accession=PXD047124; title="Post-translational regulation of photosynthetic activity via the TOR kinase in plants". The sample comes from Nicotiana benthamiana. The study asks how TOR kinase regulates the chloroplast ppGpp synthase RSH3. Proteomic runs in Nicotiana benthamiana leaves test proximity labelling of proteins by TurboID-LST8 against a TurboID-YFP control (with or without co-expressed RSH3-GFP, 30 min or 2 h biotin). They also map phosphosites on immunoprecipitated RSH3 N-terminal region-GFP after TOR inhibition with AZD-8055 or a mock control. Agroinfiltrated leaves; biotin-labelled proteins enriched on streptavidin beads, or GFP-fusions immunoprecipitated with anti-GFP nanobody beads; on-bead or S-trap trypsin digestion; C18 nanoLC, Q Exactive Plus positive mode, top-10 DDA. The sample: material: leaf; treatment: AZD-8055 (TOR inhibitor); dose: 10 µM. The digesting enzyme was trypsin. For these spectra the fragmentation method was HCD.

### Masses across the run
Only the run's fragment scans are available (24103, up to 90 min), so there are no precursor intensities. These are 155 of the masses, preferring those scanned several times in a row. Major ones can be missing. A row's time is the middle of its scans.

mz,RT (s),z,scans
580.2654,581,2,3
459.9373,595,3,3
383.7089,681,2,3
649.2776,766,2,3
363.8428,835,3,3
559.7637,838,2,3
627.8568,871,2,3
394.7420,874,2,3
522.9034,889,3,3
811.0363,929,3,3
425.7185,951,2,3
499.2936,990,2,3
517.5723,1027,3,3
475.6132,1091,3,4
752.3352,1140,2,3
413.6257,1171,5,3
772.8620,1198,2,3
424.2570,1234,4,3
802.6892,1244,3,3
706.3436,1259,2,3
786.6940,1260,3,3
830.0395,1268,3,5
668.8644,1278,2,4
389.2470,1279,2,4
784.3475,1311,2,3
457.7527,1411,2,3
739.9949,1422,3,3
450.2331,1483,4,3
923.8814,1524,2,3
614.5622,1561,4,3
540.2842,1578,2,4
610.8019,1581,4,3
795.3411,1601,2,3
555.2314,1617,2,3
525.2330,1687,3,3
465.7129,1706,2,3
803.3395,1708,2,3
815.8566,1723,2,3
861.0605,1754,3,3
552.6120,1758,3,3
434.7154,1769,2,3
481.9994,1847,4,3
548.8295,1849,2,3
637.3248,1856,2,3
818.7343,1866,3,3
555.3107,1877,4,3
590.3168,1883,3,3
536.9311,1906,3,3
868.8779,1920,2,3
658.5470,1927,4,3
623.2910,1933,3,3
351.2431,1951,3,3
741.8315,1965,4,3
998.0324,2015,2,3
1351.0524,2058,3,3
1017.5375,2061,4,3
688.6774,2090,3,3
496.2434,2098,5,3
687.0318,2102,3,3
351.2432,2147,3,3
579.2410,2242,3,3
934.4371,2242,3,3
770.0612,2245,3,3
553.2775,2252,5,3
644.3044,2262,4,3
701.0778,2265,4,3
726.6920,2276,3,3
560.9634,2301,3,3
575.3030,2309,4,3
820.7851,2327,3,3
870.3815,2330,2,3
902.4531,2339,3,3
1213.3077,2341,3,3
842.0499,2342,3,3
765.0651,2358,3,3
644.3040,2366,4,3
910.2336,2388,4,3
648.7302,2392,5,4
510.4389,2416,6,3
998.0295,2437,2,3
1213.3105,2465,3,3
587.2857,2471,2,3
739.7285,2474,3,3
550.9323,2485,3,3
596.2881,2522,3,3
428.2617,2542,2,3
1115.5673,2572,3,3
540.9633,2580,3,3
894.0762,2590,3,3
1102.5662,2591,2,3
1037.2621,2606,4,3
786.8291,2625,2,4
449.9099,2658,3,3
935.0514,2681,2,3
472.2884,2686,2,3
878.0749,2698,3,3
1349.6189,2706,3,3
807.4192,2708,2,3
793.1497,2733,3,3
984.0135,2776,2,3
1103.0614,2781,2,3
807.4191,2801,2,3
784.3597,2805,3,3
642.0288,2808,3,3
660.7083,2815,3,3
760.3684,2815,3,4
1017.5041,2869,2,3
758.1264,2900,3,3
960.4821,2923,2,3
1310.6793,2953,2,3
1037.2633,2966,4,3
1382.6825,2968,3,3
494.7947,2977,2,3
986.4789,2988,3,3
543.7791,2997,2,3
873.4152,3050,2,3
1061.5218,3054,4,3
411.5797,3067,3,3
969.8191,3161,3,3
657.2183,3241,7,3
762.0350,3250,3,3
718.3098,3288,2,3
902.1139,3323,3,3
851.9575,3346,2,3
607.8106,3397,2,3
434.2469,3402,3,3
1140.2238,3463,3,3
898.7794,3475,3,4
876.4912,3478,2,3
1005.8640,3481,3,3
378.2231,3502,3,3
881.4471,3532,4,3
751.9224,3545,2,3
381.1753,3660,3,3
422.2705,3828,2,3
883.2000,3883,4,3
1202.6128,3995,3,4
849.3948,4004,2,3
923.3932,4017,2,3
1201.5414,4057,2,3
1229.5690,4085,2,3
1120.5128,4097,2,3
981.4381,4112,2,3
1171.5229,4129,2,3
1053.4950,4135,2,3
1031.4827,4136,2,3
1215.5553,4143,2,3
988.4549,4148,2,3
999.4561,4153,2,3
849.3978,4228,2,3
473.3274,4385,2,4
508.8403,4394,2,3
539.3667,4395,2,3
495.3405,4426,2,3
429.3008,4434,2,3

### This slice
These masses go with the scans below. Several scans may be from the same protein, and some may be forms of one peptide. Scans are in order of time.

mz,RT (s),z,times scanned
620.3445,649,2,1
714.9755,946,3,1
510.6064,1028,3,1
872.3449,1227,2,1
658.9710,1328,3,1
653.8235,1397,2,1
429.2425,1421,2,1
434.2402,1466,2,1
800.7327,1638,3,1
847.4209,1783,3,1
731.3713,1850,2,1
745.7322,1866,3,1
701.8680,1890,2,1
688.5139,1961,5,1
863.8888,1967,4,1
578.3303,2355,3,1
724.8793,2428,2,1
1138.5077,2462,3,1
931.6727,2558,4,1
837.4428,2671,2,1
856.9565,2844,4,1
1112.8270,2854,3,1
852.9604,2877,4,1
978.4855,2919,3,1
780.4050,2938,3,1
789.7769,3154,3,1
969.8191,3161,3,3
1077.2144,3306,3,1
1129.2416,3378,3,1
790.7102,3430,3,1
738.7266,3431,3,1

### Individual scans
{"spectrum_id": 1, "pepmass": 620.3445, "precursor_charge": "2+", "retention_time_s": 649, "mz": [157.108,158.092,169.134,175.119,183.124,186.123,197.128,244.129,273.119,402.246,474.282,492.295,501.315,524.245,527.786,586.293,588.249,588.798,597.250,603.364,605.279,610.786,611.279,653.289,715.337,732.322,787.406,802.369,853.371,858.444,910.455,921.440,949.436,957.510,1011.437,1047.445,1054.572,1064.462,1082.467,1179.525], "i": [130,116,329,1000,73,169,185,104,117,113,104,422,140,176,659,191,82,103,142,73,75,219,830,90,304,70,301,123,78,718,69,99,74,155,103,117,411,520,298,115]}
Annotation: {"y1-H2O+": 157.108, "y1-NH3+": 158.092, "internal PV-CO": 169.134, "y1+": 175.119, "b2+": 186.123, "internal PV": 197.128, "y4+": 402.246, "b6-H2O+": 492.295, "y5+": 501.315, "y11++": 527.786, "y8+": 787.406, "y9+": 858.444, "y10+": 957.510, "y11+": 1054.572}
Best match: GKPVAGNDVGAVR
How sure: confident
From: U4/U6.U5 small nuclear ribonucleoprotein 27 kDa protein (LOC104240818, A0A1U7XPM7, Nicotiana sylvestris)

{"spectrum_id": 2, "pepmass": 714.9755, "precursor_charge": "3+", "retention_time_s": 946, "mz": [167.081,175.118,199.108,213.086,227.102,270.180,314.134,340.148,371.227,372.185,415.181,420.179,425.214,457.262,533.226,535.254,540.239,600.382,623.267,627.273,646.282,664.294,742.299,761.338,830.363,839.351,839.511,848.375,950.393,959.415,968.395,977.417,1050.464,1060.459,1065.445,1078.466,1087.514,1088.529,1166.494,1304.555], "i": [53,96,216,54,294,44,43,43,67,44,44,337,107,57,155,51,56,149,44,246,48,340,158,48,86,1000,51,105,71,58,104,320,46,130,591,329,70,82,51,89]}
Annotation: {"y1+": 175.118, "internal TP": 199.108, "internal PD": 213.086, "internal EP": 227.102, "internal EPS": 314.134, "b4+": 372.185, "internal PSET": 415.181, "y7++": 420.179, "y3+": 425.214, "y9++": 533.226, "b5+": 535.254, "y4+": 540.239, "y5+": 627.273, "b6-H2O+": 646.282, "b6+": 664.294, "y6+": 742.299, "b7+": 761.338, "b8-H2O+": 830.363, "y7+": 839.351, "b8+": 848.375, "y8-H2O+": 950.393, "b9-H2O+": 959.415, "y8+": 968.395, "b9+": 977.417, "b10-H2O+": 1060.459, "y9+": 1065.445, "b10+": 1078.466, "y10+": 1166.494, "b12+": 1304.555}
Best match: KGGEYEPSETPEPDSDYSR
How sure: confident
From: a variant or close relative of Phospholipase D alpha 1 (PLD1, P93400, Nicotiana tabacum)

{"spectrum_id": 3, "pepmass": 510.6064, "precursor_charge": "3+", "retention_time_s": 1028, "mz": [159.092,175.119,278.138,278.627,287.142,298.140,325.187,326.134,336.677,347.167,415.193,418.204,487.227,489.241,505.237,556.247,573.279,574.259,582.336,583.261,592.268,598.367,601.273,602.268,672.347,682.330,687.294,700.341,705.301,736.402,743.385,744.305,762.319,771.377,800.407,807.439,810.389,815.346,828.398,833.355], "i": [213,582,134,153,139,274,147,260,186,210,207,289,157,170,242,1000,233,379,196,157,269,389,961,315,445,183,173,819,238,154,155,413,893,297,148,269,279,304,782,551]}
Annotation: {"y1+": 175.119, "y4+": 489.241, "b6+": 598.367, "y6-NH3+": 687.294}
Best match: RLASIGLDNTEANR
How sure: possible
From: Fructose-bisphosphate aldolase (LOC104224289, A0A1U7WAF3, Nicotiana sylvestris), if the peptide is right

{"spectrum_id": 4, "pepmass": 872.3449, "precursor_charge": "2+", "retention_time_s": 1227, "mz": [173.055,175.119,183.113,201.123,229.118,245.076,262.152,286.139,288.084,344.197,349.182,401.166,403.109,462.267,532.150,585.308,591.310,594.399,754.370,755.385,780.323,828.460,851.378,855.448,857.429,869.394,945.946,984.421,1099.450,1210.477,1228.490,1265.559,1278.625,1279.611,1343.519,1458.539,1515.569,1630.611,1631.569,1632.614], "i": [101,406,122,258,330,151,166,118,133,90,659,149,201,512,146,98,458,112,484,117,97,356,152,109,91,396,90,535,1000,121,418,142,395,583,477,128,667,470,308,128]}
Annotation: {"internal DG": 173.055, "y1+": 175.119, "a2+": 201.123, "b2+": 229.118, "internal DE": 245.076, "y2+": 262.152, "b3+": 286.139, "internal DGD": 288.084, "y3+": 349.182, "b4+": 401.166, "internal DGDD": 403.109, "y4+": 462.267, "y5+": 591.310, "y6+": 754.370, "y7-H2O+": 851.378, "y7+": 869.394, "y8+": 984.421, "y9+": 1099.450, "y10-H2O+": 1210.477, "y10+": 1228.490, "y11+": 1343.519, "y12+": 1458.539, "y13+": 1515.569, "y14+": 1630.611}
Best match: IDGDDEDDDYELSSR
How sure: confident
From: Protein CYPRO4 (LOC104222906, A0A1U7VXM5, Nicotiana sylvestris)

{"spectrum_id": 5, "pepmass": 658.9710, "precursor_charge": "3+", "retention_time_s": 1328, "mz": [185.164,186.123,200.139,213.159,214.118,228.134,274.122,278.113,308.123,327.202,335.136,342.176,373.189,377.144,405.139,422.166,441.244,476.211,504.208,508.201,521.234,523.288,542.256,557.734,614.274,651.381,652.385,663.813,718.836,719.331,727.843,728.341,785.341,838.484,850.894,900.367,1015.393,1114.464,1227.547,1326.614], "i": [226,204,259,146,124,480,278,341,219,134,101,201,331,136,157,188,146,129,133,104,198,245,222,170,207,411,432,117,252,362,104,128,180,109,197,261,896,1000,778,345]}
Annotation: {"internal VI-CO": 185.164, "internal NV-CO": 186.123, "internal VQ-CO": 200.139, "internal VI": 213.159, "internal NV": 214.118, "internal VQ": 228.134, "internal YN": 278.113, "b3+": 308.123, "internal VQV": 327.202, "internal GYN": 335.136, "internal NVQ": 342.176, "b4-NH3+": 405.139, "b4+": 422.166, "internal NVQV": 441.244, "b5-NH3+": 504.208, "y8++": 508.201, "b5+": 521.234, "y4+": 542.256, "y9++": 557.734, "y10++": 614.274, "y11++": 663.813, "y12-H2O++": 718.836, "y12-NH3++": 719.331, "y12++": 727.843, "y12++ isotope": 728.341, "y6+": 785.341, "y7+": 900.367, "y8+": 1015.393, "y9+": 1114.464, "y10+": 1227.547, "y11+": 1326.614}
Best match: SGYNVQVIVDDNEHEEK
How sure: confident
From: Uncharacterized protein LOC104226503 (LOC104226503, A0A1U7WDT7, Nicotiana sylvestris)

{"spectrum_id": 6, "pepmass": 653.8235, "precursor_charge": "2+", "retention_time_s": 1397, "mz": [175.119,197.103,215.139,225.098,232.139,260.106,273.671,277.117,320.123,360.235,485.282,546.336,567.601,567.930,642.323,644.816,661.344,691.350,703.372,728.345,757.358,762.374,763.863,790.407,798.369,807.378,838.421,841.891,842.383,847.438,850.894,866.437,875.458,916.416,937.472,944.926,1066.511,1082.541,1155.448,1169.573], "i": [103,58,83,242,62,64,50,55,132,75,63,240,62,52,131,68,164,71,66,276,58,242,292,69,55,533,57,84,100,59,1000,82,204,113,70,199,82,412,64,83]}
Annotation: no ion series assigned
Best match: not identified

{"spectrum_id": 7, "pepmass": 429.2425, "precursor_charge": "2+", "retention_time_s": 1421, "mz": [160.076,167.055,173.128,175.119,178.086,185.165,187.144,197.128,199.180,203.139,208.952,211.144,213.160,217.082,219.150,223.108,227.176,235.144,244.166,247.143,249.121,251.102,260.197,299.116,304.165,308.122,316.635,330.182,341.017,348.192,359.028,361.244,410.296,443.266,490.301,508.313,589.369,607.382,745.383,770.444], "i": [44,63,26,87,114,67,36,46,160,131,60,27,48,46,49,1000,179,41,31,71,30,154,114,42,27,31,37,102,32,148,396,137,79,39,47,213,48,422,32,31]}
Annotation: {"internal VF-CO": 219.150, "a2+": 223.108, "internal VF": 247.143, "internal FT": 249.121, "b2+": 251.102, "y2+": 260.197, "internal VFT-H2O": 330.182, "internal VFT": 348.192, "y3+": 361.244, "y4-H2O+": 490.301, "y4+": 508.313, "y5-H2O+": 589.369, "y5+": 607.382, "y6+": 770.444}
Best match: SYVFTIK
How sure: probable
From: Protein argonaute 2 (LOC104231256, A0A1U7WV82, Nicotiana sylvestris)

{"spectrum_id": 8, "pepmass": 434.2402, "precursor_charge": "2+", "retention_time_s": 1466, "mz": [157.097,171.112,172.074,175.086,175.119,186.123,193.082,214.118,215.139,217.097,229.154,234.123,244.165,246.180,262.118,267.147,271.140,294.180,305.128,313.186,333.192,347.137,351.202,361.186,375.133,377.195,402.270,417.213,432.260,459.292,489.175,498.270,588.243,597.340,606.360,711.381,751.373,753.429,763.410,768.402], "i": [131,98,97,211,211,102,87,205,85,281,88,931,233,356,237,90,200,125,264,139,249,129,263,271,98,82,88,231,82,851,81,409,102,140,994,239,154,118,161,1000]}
Annotation: {"internal GGV": 214.118, "y2-NH3+": 229.154, "a2+": 234.123, "y2+": 246.180, "b2+": 262.118, "internal GGVV": 313.186, "internal FGGV": 361.186, "y4+": 402.270, "y5+": 459.292, "y6+": 606.360, "y7+": 753.429}
Best match: NFFGGVVK
How sure: confident
From: Pectin acetylesterase (LOC104250167, A0A1U7YLV4, Nicotiana sylvestris)

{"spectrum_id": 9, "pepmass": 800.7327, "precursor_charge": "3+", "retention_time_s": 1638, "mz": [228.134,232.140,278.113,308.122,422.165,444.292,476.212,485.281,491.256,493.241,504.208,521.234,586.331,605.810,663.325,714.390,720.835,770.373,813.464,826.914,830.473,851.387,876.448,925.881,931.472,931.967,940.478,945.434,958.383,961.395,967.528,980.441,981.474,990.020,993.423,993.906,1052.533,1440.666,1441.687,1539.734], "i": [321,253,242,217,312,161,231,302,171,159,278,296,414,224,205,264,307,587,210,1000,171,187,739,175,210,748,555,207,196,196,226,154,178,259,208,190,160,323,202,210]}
Against scan 5, the neutral mass is about 425.29 Da heavier. The peaks in common include that scan's b3+, b4+ and b5+. Moved by the same mass, divided by the ion's charge: scan 5's y4+ to 967.528 (y8+ here), y8+ to 1440.666 (y12+ here), y8++ to 720.835 (y12++ here), y9+ to 1539.734 (y13+ here), y9++ to 770.373 (y13++ here).
Annotation: {"internal VQ": 228.134, "y2+": 232.140, "internal YN": 278.113, "b3+": 308.122, "b4+": 422.165, "y4+": 444.292, "a5+": 493.241, "b5-NH3+": 504.208, "b5+": 521.234, "y10++": 605.810, "y11++": 663.325, "y12++": 720.835, "y13++": 770.373, "y14++": 826.914, "y7+": 830.473, "y15++": 876.448, "y16-H2O++": 931.472, "y16-NH3++": 931.967, "y16++": 940.478, "y8+": 967.528, "y17++": 990.020, "y12+": 1440.666, "y13+": 1539.734}
Best match: SGYNVQVIVDDNEHEEKLVGR
How sure: confident
From: Uncharacterized protein LOC104226503 (LOC104226503, A0A1U7WDT7, Nicotiana sylvestris)

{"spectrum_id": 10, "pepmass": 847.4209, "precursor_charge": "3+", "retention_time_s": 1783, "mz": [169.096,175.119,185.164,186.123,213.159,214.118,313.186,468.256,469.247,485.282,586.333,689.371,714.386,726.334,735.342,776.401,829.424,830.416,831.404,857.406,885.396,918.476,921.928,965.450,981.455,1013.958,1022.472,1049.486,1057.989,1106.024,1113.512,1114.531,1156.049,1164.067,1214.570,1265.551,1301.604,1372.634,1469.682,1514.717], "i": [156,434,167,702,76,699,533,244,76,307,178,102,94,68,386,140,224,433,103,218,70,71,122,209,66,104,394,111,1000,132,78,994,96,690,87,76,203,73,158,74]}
Annotation: {"y1+": 175.119, "internal VI-CO": 185.164, "a2+": 186.123, "internal VI": 213.159, "b2+": 214.118, "b3+": 313.186, "y15++": 857.406, "y16++": 921.928, "y17++": 965.450, "y18-NH3++": 1013.958, "y18++": 1022.472, "y19-NH3++": 1049.486, "y19++": 1057.989, "y20-NH3++": 1106.024, "y20++": 1114.531, "y21++": 1164.067}
Best match: NVVIANSEGVQEADRSSEGFYIR
How sure: probable
From: Glucose-1-phosphate adenylyltransferase (LOC104212497, A0A1U7UVM1, Nicotiana sylvestris)

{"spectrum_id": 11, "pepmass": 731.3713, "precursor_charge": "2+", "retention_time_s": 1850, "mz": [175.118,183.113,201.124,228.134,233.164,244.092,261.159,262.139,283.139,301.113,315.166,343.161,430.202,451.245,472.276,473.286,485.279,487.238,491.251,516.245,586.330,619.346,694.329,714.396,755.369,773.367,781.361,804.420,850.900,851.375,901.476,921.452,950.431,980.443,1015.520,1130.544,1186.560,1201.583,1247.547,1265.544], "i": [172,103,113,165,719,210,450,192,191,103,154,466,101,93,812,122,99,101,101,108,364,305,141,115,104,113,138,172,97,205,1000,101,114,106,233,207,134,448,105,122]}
Annotation: {"a2+": 233.164, "b2+": 261.159, "y2+": 262.139, "internal PGQ": 283.139, "internal ADN": 301.113, "y8++": 451.245, "y4+": 472.276, "y5+": 619.346, "y7+": 804.420, "y8+": 901.476, "y9+": 1015.520, "y10+": 1130.544, "y11+": 1201.583}
Best match: LFADNPGQFPIDK
How sure: confident
From: Protein argonaute 2 (LOC104231256, A0A1U7WV82, Nicotiana sylvestris)

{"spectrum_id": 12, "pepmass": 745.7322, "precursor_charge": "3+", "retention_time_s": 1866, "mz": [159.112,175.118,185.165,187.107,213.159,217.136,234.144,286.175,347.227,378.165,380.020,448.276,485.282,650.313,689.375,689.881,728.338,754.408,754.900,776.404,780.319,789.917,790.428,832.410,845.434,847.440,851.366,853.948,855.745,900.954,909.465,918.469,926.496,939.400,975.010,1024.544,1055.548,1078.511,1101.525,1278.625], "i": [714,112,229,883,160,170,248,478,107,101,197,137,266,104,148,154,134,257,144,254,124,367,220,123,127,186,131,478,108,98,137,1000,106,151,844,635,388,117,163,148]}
Annotation: {"a2+": 159.112, "internal VL-CO": 185.165, "b2+": 187.107, "internal VL": 213.159, "y2+": 234.144, "b3+": 286.175, "y3+": 347.227, "y4+": 448.276, "y13++": 689.881, "y15++": 789.917, "y16-NH3++": 845.434, "y16++": 853.948, "y17-H2O++": 909.465, "y17++": 918.469, "y18++": 975.010, "y19++": 1024.544}
Best match: SVVLEQAESLRTEGSSITLSK selected as M+1
How sure: confident
From: Zeaxanthin epoxidase, chloroplastic-like (LOC104217871, A0A1U7VX25, Nicotiana sylvestris)

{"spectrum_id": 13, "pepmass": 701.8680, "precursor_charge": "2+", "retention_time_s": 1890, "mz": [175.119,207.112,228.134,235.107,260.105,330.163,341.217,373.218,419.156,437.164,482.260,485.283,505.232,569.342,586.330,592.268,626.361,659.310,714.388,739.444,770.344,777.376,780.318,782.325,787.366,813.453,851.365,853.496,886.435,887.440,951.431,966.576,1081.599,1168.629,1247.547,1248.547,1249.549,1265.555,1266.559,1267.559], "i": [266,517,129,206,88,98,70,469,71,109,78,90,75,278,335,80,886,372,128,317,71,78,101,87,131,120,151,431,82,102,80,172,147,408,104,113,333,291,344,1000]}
Annotation: {"y1+": 175.119, "a2+": 207.112, "internal LN": 228.134, "b2+": 235.107, "internal LNL": 341.217, "y3+": 373.218, "b4-H2O+": 419.156, "b4+": 437.164, "y5+": 569.342, "y6+": 626.361, "y7+": 739.444, "b7+": 777.376, "y9+": 966.576, "y10+": 1081.599, "y11+": 1168.629}
Best match: SFSDLNLGPVPTR
How sure: confident
From: SBT7 (A0A7M1I5Y9, Nicotiana benthamiana)

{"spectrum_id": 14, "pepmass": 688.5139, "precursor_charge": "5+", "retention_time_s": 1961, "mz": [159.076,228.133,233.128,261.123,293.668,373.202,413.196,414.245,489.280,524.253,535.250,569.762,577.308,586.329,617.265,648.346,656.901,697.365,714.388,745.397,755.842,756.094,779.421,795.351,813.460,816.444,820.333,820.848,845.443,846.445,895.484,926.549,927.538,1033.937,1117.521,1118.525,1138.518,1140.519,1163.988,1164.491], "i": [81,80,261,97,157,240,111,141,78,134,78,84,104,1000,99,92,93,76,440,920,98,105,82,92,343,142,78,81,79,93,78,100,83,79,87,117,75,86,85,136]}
Annotation: {"b2+": 159.076, "a3+": 228.133, "y7++": 373.202, "y4+": 414.245, "y5+": 577.308, "y6+": 648.346, "y7+": 745.397, "y21+++": 795.351}
Best match: SAPYSSGPVHAPDSTWDHNMFAEHAPAYPAAR selected as M+1
How sure: probable
From: a variant or close relative of THO complex subunit 4A (LOC107796602, A0A1S4AE25, Nicotiana tabacum)

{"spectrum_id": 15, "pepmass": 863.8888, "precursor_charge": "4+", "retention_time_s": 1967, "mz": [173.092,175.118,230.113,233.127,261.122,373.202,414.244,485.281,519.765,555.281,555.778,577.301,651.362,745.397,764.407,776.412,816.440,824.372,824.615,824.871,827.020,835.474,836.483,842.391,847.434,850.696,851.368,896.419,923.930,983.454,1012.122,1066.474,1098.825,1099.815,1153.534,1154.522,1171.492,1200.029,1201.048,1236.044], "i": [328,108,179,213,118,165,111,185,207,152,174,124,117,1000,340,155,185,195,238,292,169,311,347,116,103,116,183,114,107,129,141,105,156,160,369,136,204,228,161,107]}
Annotation: {"y1+": 175.118, "y7++": 373.202, "y4+": 414.244, "y5+": 577.301, "y7+": 745.397, "y8+": 816.440, "y30++++": 824.372, "y15++": 842.391, "b10+": 983.454, "y28+++": 1012.122, "y29+++": 1066.474, "y30+++": 1098.825, "y21++": 1200.029}
Best match: SAPYSSGPVHAPESTWDHDMFAEHAPAYPAAR
How sure: probable
From: THO complex subunit 4A (LOC107796602, A0A1S4AE25, Nicotiana tabacum)

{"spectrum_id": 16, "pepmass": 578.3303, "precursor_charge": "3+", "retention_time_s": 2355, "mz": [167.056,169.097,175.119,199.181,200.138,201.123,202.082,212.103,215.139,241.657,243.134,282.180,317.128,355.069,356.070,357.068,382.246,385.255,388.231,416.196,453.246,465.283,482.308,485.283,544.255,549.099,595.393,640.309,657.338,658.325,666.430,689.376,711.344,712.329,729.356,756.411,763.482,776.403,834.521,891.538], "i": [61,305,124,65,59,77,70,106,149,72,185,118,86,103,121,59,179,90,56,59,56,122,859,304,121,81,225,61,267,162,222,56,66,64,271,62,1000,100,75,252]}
Annotation: {"internal AP": 169.097, "y1+": 175.119, "internal PN": 212.103, "a2+": 215.139, "y4++": 241.657, "b2+": 243.134, "internal PAL": 282.180, "y7++": 382.246, "y3+": 385.255, "internal PNIGA": 453.246, "y4-NH3+": 465.283, "y4+": 482.308, "y5+": 595.393, "y6+": 666.430, "b7-H2O+": 711.344, "b7-NH3+": 712.329, "b7+": 729.356, "y7+": 763.482, "y8+": 834.521, "y9+": 891.538}
Best match: IEFAGPNIGAPALPPIR
How sure: confident
From: THO complex subunit 4A (LOC107796602, A0A1S4AE25, Nicotiana tabacum)

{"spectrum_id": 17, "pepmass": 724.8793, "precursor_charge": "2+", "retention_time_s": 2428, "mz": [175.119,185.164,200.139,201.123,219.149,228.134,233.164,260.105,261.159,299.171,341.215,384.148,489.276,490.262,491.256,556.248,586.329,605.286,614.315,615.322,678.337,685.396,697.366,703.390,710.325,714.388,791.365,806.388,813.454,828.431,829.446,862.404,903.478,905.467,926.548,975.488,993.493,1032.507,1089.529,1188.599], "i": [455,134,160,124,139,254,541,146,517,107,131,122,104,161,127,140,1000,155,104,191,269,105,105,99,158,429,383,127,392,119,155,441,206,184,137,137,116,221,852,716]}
Annotation: {"y1+": 175.119, "internal VT": 201.123, "internal GGL": 228.134, "a2+": 233.164, "b2+": 261.159, "internal GGLA": 299.171, "y4+": 490.262, "y5+": 605.286, "y6+": 791.365, "y7+": 862.404, "y8+": 975.488, "y9+": 1032.507, "y10+": 1089.529, "y11+": 1188.599}
Best match: IFVGGLAWDVTDR
How sure: confident
From: Glycine-rich RNA-binding protein GRP1A-like isoform X1 (LOC104239661, A0A1U7Y1I7, Nicotiana sylvestris)

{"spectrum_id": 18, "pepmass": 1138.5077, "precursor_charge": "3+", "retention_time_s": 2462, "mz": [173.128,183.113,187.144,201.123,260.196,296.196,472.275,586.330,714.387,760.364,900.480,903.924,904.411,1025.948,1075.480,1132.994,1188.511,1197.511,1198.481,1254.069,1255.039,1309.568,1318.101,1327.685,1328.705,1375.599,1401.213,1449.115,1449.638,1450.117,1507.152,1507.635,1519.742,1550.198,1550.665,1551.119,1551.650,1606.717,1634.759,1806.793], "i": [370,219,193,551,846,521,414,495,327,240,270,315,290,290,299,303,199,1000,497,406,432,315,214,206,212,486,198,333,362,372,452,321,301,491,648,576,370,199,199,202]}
Annotation: {"a2+": 173.128, "b2-H2O+": 183.113, "b2+": 201.123, "y2+": 260.196, "b3-H2O+": 296.196, "y4+": 472.275, "y13++": 760.364, "y16++": 903.924, "y18++": 1025.948, "y19++": 1075.480, "y20++": 1132.994, "y21-H2O++": 1188.511, "y21++": 1197.511, "y22++": 1254.069, "y23-NH3++": 1309.568, "y23++": 1318.101, "y24++": 1375.599, "y25++": 1449.115, "y13+": 1519.742, "b14+": 1606.717, "y14+": 1634.759, "y16+": 1806.793}
Best match: VTLSDFDQIEDVEDGDDGVEEERNFSPDLK selected as M+1
How sure: possible
Alternatives: VTLSDFDQ[Deamidated]IEDVEDGDDGVEEERNFSPDLK (unlikely)
Either deamidation, or the instrument picked a heavier isotope.
From: 29 kDa ribonucleoprotein A, chloroplastic (Q08935, Nicotiana sylvestris), if the peptide is right

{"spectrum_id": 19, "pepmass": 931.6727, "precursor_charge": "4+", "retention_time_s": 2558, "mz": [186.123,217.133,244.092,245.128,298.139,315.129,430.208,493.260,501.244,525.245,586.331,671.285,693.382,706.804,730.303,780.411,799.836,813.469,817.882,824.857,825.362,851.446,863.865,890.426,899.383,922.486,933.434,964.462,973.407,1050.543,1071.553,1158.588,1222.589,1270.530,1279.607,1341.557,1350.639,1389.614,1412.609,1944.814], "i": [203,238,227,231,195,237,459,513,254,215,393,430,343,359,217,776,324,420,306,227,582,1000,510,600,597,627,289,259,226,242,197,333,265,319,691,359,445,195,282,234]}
Annotation: {"internal FP-CO": 217.133, "internal DQ": 244.092, "internal FP": 245.128, "b3+": 298.139, "internal ADQ": 315.129, "internal PFGQ": 430.208, "y5+": 493.260, "internal PFGQA": 501.244, "b12++": 671.285, "y7+": 693.382, "b13++": 706.804, "y8+": 780.411, "b15++": 799.836, "y9+": 851.446, "b16++": 863.865, "y19++": 890.426, "b17++": 899.383, "y10+": 922.486, "y11+": 1050.543, "y13+": 1222.589, "b11+": 1270.530, "y14+": 1279.607, "b12+": 1341.557, "y15+": 1350.639, "b13+": 1412.609, "b18+": 1944.814}
Best match: APEAAWNHDMFAAADQAFPFGQAGGDQAASSISTGTK
How sure: probable
From: ALY protein (aly, Q68VB5, Nicotiana benthamiana)

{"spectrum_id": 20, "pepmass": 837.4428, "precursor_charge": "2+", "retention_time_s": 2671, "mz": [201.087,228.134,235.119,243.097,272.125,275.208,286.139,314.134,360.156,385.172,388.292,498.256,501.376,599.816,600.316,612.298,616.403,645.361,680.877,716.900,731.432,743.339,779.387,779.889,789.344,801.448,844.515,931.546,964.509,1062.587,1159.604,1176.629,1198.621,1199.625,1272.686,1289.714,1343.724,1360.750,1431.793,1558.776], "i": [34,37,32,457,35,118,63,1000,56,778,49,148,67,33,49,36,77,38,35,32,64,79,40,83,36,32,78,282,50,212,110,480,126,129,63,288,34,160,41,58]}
Annotation: {"internal EA": 201.087, "internal LN": 228.134, "b2+": 243.097, "internal EAA": 272.125, "y2+": 275.208, "a3+": 286.139, "b3+": 314.134, "b4+": 385.172, "y3+": 388.292, "b5+": 498.256, "y4+": 501.376, "b6+": 612.298, "y5+": 616.403, "y11++": 645.361, "y12++": 680.877, "y6+": 731.432, "b7+": 743.339, "y7+": 844.515, "y8+": 931.546, "y9+": 1062.587, "y10-NH3+": 1159.604, "y10+": 1176.629, "y11-NH3+": 1272.686, "y11+": 1289.714, "y12-NH3+": 1343.724, "y12+": 1360.750, "y13+": 1431.793}
Best match: [Acetyl]-AEAALNMSLDDLIKK
How sure: confident
From: a variant or close relative of ALY protein (aly, Q68VB5, Nicotiana benthamiana)

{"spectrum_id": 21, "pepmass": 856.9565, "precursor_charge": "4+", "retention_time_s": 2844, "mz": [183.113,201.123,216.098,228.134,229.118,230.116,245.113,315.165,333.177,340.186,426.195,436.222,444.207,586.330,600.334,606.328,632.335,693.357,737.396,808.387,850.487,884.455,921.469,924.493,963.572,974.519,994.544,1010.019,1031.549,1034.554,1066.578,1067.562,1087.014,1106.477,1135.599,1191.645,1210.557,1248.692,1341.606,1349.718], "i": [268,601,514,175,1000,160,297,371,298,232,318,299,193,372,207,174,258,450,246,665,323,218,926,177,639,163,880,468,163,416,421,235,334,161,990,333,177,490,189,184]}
Annotation: {"a2+": 201.123, "internal SQ": 216.098, "internal GIG": 228.134, "b2+": 229.118, "internal SGIG": 315.165, "internal PEL": 340.186, "b4-H2O+": 426.195, "y4+": 436.222, "b4+": 444.207, "y6+": 606.328, "y7+": 693.357, "internal PELFIH": 737.396, "y8+": 808.387, "y9+": 921.469, "b16++": 924.493, "y27+++": 994.544, "y19++": 1010.019, "y10+": 1034.554, "y20++": 1066.578, "y11+": 1135.599, "y22++": 1191.645, "y12+": 1248.692, "y13+": 1349.718}
Best match: LDSQPELFIHIIPDKTNNTLTIIDSGIGMTK
How sure: confident
From: Heat shock cognate protein 80-like (LOC104215281, A0A1U7VN87, Nicotiana sylvestris)

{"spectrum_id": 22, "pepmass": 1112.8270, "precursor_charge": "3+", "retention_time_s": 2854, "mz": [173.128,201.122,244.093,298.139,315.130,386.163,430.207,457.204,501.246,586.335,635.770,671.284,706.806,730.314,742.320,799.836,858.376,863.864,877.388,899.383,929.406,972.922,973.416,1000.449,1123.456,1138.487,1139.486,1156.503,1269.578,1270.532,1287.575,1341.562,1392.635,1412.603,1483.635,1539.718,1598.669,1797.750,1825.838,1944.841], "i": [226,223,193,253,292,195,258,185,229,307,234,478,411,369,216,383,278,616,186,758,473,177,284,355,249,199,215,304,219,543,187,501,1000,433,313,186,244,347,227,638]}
Relative to scan 19, this peptide measures about 387.20 Da lighter. The peaks in common include that scan's b12+, b12++, b13+, b13++, b15++, b16++, b17++ and b18+.
Annotation: {"y2-H2O+": 201.122, "internal DQ": 244.093, "b3+": 298.139, "internal ADQ": 315.130, "internal AADQ": 386.163, "internal PFGQ": 430.207, "internal PFGQA": 501.246, "b11++": 635.770, "b12++": 671.284, "b13++": 706.806, "b14++": 742.320, "b15++": 799.836, "b16++": 863.864, "b8+": 877.388, "b17++": 899.383, "b18++": 972.922, "b18++ isotope": 973.416, "b10+": 1123.456, "b11+": 1270.532, "b12+": 1341.562, "y15+": 1392.635, "b13+": 1412.603, "b14+": 1483.635, "y16+": 1539.718, "b15+": 1598.669, "b17+": 1797.750, "b18+": 1944.841}
Best match: APEAAWNHDMFAAADQAFPFGQAGGDQAASSIS
How sure: probable
From: ALY protein (aly, Q68VB5, Nicotiana benthamiana)

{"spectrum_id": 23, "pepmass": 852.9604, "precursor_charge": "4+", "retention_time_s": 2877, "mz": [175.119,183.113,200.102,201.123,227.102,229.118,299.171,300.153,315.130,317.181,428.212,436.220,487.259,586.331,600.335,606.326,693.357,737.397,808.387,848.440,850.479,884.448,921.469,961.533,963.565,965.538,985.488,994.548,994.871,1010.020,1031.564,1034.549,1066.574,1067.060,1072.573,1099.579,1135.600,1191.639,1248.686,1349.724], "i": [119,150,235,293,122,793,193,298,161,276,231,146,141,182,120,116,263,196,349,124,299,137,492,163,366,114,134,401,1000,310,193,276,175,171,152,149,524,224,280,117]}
Annotation: {"internal AQ": 200.102, "a2+": 201.123, "internal PE": 227.102, "b2+": 229.118, "b3+": 300.153, "internal DAQ": 315.130, "b4+": 428.212, "y4+": 436.220, "internal PELFI": 600.335, "y6+": 606.326, "y7+": 693.357, "internal PELFIH": 737.397, "y8+": 808.387, "prec-H2O++++": 848.440, "y9+": 921.469, "y27+++": 994.548, "y19++": 1010.020, "y10+": 1034.549, "y20++": 1066.574, "y11+": 1135.600, "y22++": 1191.639, "y12+": 1248.686, "y13+": 1349.724}
Best match: LDAQPELFIHIIPDKTNNTLTIIDSGIGMTK
How sure: confident
From: a variant or close relative of Heat shock cognate protein 80-like (LOC104215281, A0A1U7VN87, Nicotiana sylvestris)

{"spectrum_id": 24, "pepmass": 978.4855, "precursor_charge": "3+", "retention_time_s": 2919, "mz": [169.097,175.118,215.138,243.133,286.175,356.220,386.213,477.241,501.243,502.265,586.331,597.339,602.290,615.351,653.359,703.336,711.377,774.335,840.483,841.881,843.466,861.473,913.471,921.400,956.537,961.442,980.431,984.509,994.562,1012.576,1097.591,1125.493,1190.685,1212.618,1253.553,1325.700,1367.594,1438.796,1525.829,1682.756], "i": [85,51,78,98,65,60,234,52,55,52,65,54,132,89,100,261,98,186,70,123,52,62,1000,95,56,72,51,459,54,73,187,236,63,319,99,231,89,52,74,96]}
Annotation: {"y1+": 175.118, "a2+": 215.138, "b2+": 243.133, "internal IAT": 286.175, "b3+": 356.220, "y4+": 386.213, "y5+": 501.243, "y6+": 602.290, "y8+": 774.335, "b8+": 840.483, "y17++": 841.881, "y9+": 921.400, "y20++": 961.442, "b10-H2O+": 994.562, "b10+": 1012.576, "y11+": 1125.493, "y13+": 1253.553, "y14+": 1367.594, "y17+": 1682.756}
Best match: IEIVGTNIATPAAPAFNGAFGFGDTN[Deamidated]GGPR
How sure: probable
From: ALY protein (aly, Q68VB5, Nicotiana benthamiana)

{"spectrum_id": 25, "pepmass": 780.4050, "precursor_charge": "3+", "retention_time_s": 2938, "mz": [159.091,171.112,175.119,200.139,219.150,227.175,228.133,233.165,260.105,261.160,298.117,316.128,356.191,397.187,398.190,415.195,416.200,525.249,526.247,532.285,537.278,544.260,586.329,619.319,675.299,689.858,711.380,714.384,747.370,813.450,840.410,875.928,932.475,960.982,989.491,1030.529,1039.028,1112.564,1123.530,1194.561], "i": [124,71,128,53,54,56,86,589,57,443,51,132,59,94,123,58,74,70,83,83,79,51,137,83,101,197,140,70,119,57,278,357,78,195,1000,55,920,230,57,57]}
Annotation: {"imm. W": 159.091, "internal GL": 171.112, "y1+": 175.119, "internal GGL": 228.133, "a2+": 233.165, "b2+": 261.160, "y9++": 532.285, "y5+": 537.278, "y12++": 689.858, "y13++": 747.370, "y14++": 840.410, "y15++": 875.928, "y16++": 932.475, "y17++": 960.982, "y18++": 989.491, "y19++": 1039.028, "y20++": 1112.564}
Best match: IFVGGLAWDVTDRQLESAFGR selected as M+2
How sure: confident
From: Glycine-rich RNA-binding protein GRP1A-like isoform X1 (LOC104239661, A0A1U7Y1I7, Nicotiana sylvestris)

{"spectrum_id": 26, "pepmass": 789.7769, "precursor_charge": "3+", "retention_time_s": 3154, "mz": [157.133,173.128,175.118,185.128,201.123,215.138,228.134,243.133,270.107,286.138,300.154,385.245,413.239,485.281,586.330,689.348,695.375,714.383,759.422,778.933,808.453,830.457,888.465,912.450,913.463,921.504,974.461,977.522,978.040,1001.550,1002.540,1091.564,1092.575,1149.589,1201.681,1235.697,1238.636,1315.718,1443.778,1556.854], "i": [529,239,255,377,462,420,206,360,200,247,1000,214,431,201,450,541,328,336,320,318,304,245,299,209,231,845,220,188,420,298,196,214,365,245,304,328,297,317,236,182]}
Annotation: {"a2+": 157.133, "internal SL-CO": 173.128, "y1+": 175.118, "b2+": 185.128, "internal SL": 201.123, "internal LE-CO": 215.138, "internal LE": 243.133, "internal LGD": 286.138, "b3+": 300.154, "a4+": 385.245, "b4+": 413.239, "y6+": 759.422, "y13++": 778.933, "y7+": 888.465, "y16++": 921.504, "y17++": 978.040, "y8+": 1001.550, "y10+": 1201.681, "y11+": 1315.718, "y12+": 1443.778, "y13+": 1556.854}
Best match: AIDILGDILQNSLLEEDKIVR
How sure: confident
From: mitochondrial processing peptidase (LOC104225670, A0A1U7WB01, Nicotiana sylvestris)

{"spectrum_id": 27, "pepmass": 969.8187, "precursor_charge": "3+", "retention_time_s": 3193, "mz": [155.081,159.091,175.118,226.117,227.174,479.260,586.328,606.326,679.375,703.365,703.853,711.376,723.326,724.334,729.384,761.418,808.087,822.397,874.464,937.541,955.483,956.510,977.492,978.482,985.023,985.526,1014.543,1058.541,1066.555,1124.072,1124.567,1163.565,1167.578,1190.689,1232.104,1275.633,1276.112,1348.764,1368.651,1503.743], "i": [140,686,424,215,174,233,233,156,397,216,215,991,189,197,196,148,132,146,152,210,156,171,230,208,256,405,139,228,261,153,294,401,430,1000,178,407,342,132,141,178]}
Annotation: {"imm. W": 159.091, "y1+": 175.118, "y17++": 956.510, "y18++": 985.023, "y18++ isotope": 985.526, "y8+": 1014.543, "y19++": 1066.555, "y20++": 1124.072, "y20++ isotope": 1124.567, "y21++": 1167.578, "y22++": 1232.104, "y23++": 1275.633, "y24++": 1368.651}
Best match: GLWSESDYGSDVIVGVLDTGIWPERR selected as M+1
How sure: probable
From: SBT7 (A0A7M1I5Y9, Nicotiana benthamiana)

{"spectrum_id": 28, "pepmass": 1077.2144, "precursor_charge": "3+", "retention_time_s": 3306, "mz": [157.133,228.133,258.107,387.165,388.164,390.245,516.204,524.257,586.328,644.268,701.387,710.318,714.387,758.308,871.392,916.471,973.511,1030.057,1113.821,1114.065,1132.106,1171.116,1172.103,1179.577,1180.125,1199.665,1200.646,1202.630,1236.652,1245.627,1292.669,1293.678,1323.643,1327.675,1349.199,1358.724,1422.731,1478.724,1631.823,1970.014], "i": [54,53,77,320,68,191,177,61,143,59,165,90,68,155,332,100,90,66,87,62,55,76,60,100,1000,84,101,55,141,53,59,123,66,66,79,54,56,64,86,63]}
Annotation: {"internal NL": 228.133, "internal QE": 258.107, "b3+": 387.165, "y3+": 390.245, "b4+": 516.204, "y5-H2O+": 586.328, "b5+": 644.268, "y6+": 701.387, "b6+": 758.308, "b7+": 871.392, "y17++": 916.471, "y22-H2O++": 1171.116, "y22++": 1180.125, "y11+": 1245.627, "y24++": 1293.678, "y25-NH3++": 1349.199, "y12+": 1358.724, "y15+": 1631.823}
Best match: [Gln->pyro-Glu]-QFQEQNLPGFLLSLSGELASEEKPVDSRK
How sure: probable
From: Importin subunit beta-1-like (LOC104232625, A0A1U7X3B9, Nicotiana sylvestris)

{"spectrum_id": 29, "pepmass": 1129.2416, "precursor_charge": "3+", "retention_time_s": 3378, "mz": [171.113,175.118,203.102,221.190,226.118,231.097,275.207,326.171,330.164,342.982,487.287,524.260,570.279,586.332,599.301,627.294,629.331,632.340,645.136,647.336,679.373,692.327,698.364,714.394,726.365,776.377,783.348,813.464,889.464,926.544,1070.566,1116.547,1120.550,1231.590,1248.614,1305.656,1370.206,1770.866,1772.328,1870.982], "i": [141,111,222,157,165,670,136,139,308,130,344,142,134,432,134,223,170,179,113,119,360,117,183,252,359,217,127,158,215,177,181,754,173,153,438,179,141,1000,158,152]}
Annotation: {"internal GL": 171.113, "a2+": 203.102, "b2+": 231.097, "y2+": 275.207, "internal LDP": 326.171, "b3+": 330.164, "y4+": 487.287, "internal PTELE": 570.279, "internal PTELEG": 627.294, "b6-H2O+": 629.331, "b6+": 647.336, "b7+": 776.377, "b8+": 889.464, "y9+": 1116.547, "y22++": 1248.614, "y15+": 1770.866}
Best match: TEVFGLEIPTELEGVPSEILDPMNTWPDKK selected as M+1
How sure: probable
From: phosphoenolpyruvate carboxykinase (ATP) (LOC104235885, A0A1U7XED9, Nicotiana sylvestris)

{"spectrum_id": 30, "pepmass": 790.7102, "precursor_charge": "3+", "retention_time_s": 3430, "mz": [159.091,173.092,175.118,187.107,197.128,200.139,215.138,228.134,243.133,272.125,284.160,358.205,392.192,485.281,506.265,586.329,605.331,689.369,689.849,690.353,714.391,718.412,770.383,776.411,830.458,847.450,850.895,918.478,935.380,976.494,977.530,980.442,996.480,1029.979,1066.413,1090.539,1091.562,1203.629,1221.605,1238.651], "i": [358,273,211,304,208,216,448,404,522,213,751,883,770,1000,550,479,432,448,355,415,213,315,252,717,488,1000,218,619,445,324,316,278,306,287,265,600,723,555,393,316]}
Annotation: {"b3+": 272.125, "y4+": 506.265, "y5+": 605.331, "y6+": 718.412, "y7+": 847.450, "b9+": 935.380, "y8+": 976.494, "y17-H2O++": 996.480, "b10+": 1066.413, "y9+": 1090.539, "y10+": 1203.629}
Best match: DGVSEGQFDMVLNEELVDLMK selected as M+2
How sure: confident
From: Protein argonaute 2 (LOC104231256, A0A1U7WV82, Nicotiana sylvestris)

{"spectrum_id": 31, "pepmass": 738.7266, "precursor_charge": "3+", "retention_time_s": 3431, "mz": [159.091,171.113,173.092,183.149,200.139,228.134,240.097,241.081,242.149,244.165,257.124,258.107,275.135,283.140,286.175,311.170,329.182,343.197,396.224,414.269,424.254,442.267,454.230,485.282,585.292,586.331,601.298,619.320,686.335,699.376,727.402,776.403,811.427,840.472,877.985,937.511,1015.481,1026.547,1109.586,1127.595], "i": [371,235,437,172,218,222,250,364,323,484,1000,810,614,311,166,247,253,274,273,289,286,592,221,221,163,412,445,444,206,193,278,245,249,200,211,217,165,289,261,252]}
Annotation: {"b2+": 173.092, "internal AIG": 242.149, "y2-H2O+": 257.124, "y2-NH3+": 258.107, "y2+": 275.135, "b3+": 286.175, "internal AGSL": 329.182, "b4+": 343.197, "a5+": 414.269, "b5-H2O+": 424.254, "b5+": 442.267, "y7-NH3+": 699.376, "b8+": 727.402, "b9+": 840.472, "b11+": 1026.547, "b12-H2O+": 1109.586, "b12+": 1127.595}
Best match: TAIGVLGDLADTLGSNAGSLIQQ
How sure: probable
From: Importin subunit beta-1-like (LOC104232625, A0A1U7X3B9, Nicotiana sylvestris)

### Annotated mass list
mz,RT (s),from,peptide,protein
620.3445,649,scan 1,GKPVAGNDVGAVR,U4/U6.U5 small nuclear ribonucleoprotein 27 kDa protein (A0A1U7XPM7)
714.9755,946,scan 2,KGGEYEPSETPEPDSDYSR,a variant or close relative of PLD1
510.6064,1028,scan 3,RLASIGLDNTEANR (uncertain),"Fructose-bisphosphate aldolase (A0A1U7WAF3), if the peptide is right"
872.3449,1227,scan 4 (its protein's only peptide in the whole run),IDGDDEDDDYELSSR,Protein CYPRO4 (A0A1U7VXM5) (rests on one peptide)
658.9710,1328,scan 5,SGYNVQVIVDDNEHEEK,Uncharacterized protein LOC104226503 (A0A1U7WDT7)
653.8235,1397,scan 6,unknown,-
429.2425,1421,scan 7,SYVFTIK,Protein argonaute 2 (A0A1U7WV82)
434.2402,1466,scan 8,NFFGGVVK,Pectin acetylesterase (A0A1U7YLV4)
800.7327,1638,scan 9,SGYNVQVIVDDNEHEEKLVGR,Uncharacterized protein LOC104226503 (A0A1U7WDT7)
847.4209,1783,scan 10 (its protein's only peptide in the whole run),NVVIANSEGVQEADRSSEGFYIR,Glucose-1-phosphate adenylyltransferase (A0A1U7UVM1) (rests on one peptide)
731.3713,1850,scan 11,LFADNPGQFPIDK,Protein argonaute 2 (A0A1U7WV82)
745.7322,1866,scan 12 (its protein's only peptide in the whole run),SVVLEQAESLRTEGSSITLSK selected as M+1,"Zeaxanthin epoxidase, chloroplastic-like (A0A1U7VX25) (rests on one peptide)"
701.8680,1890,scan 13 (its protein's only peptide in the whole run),SFSDLNLGPVPTR,SBT7 (A0A7M1I5Y9) (rests on one peptide)
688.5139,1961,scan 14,SAPYSSGPVHAPDSTWDHNMFAEHAPAYPAAR selected as M+1,a variant or close relative of THO complex subunit 4A (A0A1S4AE25)
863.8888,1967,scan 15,SAPYSSGPVHAPESTWDHDMFAEHAPAYPAAR,THO complex subunit 4A (A0A1S4AE25)
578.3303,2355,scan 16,IEFAGPNIGAPALPPIR,THO complex subunit 4A (A0A1S4AE25)
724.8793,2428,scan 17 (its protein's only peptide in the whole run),IFVGGLAWDVTDR,Glycine-rich RNA-binding protein GRP1A-like isoform X1 (A0A1U7Y1I7) (rests on one peptide)
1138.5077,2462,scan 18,VTLSDFDQIEDVEDGDDGVEEERNFSPDLK selected as M+1 (uncertain),"29 kDa ribonucleoprotein A, chloroplastic (Q08935), if the peptide is right"
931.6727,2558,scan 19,APEAAWNHDMFAAADQAFPFGQAGGDQAASSISTGTK,aly
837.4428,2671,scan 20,[Acetyl]-AEAALNMSLDDLIKK,a variant or close relative of aly
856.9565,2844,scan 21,LDSQPELFIHIIPDKTNNTLTIIDSGIGMTK,Heat shock cognate protein 80-like (A0A1U7VN87)
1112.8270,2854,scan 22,APEAAWNHDMFAAADQAFPFGQAGGDQAASSIS,aly
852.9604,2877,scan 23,LDAQPELFIHIIPDKTNNTLTIIDSGIGMTK,a variant or close relative of Heat shock cognate protein 80-like (A0A1U7VN87)
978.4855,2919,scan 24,IEIVGTNIATPAAPAFNGAFGFGDTN[Deamidated]GGPR,aly
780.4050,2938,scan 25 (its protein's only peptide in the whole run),IFVGGLAWDVTDRQLESAFGR selected as M+2,Glycine-rich RNA-binding protein GRP1A-like isoform X1 (A0A1U7Y1I7) (rests on one peptide)
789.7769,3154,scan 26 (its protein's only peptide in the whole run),AIDILGDILQNSLLEEDKIVR,mitochondrial processing peptidase (A0A1U7WB01) (rests on one peptide)
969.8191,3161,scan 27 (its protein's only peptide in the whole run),GLWSESDYGSDVIVGVLDTGIWPERR selected as M+1,SBT7 (A0A7M1I5Y9) (rests on one peptide)
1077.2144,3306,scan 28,[Gln->pyro-Glu]-QFQEQNLPGFLLSLSGELASEEKPVDSRK,Importin subunit beta-1-like (A0A1U7X3B9)
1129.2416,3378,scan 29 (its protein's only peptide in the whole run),TEVFGLEIPTELEGVPSEILDPMNTWPDKK selected as M+1,phosphoenolpyruvate carboxykinase (ATP) (A0A1U7XED9) (rests on one peptide)
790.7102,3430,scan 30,DGVSEGQFDMVLNEELVDLMK selected as M+2,Protein argonaute 2 (A0A1U7WV82)
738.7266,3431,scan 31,TAIGVLGDLADTLGSNAGSLIQQ,Importin subunit beta-1-like (A0A1U7X3B9)

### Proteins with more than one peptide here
- Scans 5 and 9: 2 peptides of Uncharacterized protein LOC104226503 (LOC104226503, A0A1U7WDT7, Nicotiana sylvestris). These scans cover residues 76-96 of its 173 residues.
- Scans 7, 11 and 30: 3 peptides of Protein argonaute 2 (LOC104231256, A0A1U7WV82, Nicotiana sylvestris). These scans cover residues 313-325, 359-365 and 908-928 of its 1094 residues.
- Scans 13 and 27: 2 peptides of SBT7 (A0A7M1I5Y9, Nicotiana benthamiana). These scans cover residues 120-158 of its 774 residues.
- Scans 14, 15 and 16: 3 peptides of THO complex subunit 4A (LOC107796602, A0A1S4AE25, Nicotiana tabacum) or of its close relatives.
- Scans 17 and 25: 2 peptides of Glycine-rich RNA-binding protein GRP1A-like isoform X1 (LOC104239661, A0A1U7Y1I7, Nicotiana sylvestris). These scans cover residues 10-30 of its 282 residues.
- Scans 19, 20, 22 and 24: 4 peptides of ALY protein (aly, Q68VB5, Nicotiana benthamiana) or of its close relatives.
- Scans 21 and 23: 2 peptides of Heat shock cognate protein 80-like (LOC104215281, A0A1U7VN87, Nicotiana sylvestris) or of its close relatives.
- Scans 28 and 31: 2 peptides of Importin subunit beta-1-like (LOC104232625, A0A1U7X3B9, Nicotiana sylvestris). These scans cover residues 29-57 and 813-835 of its 871 residues.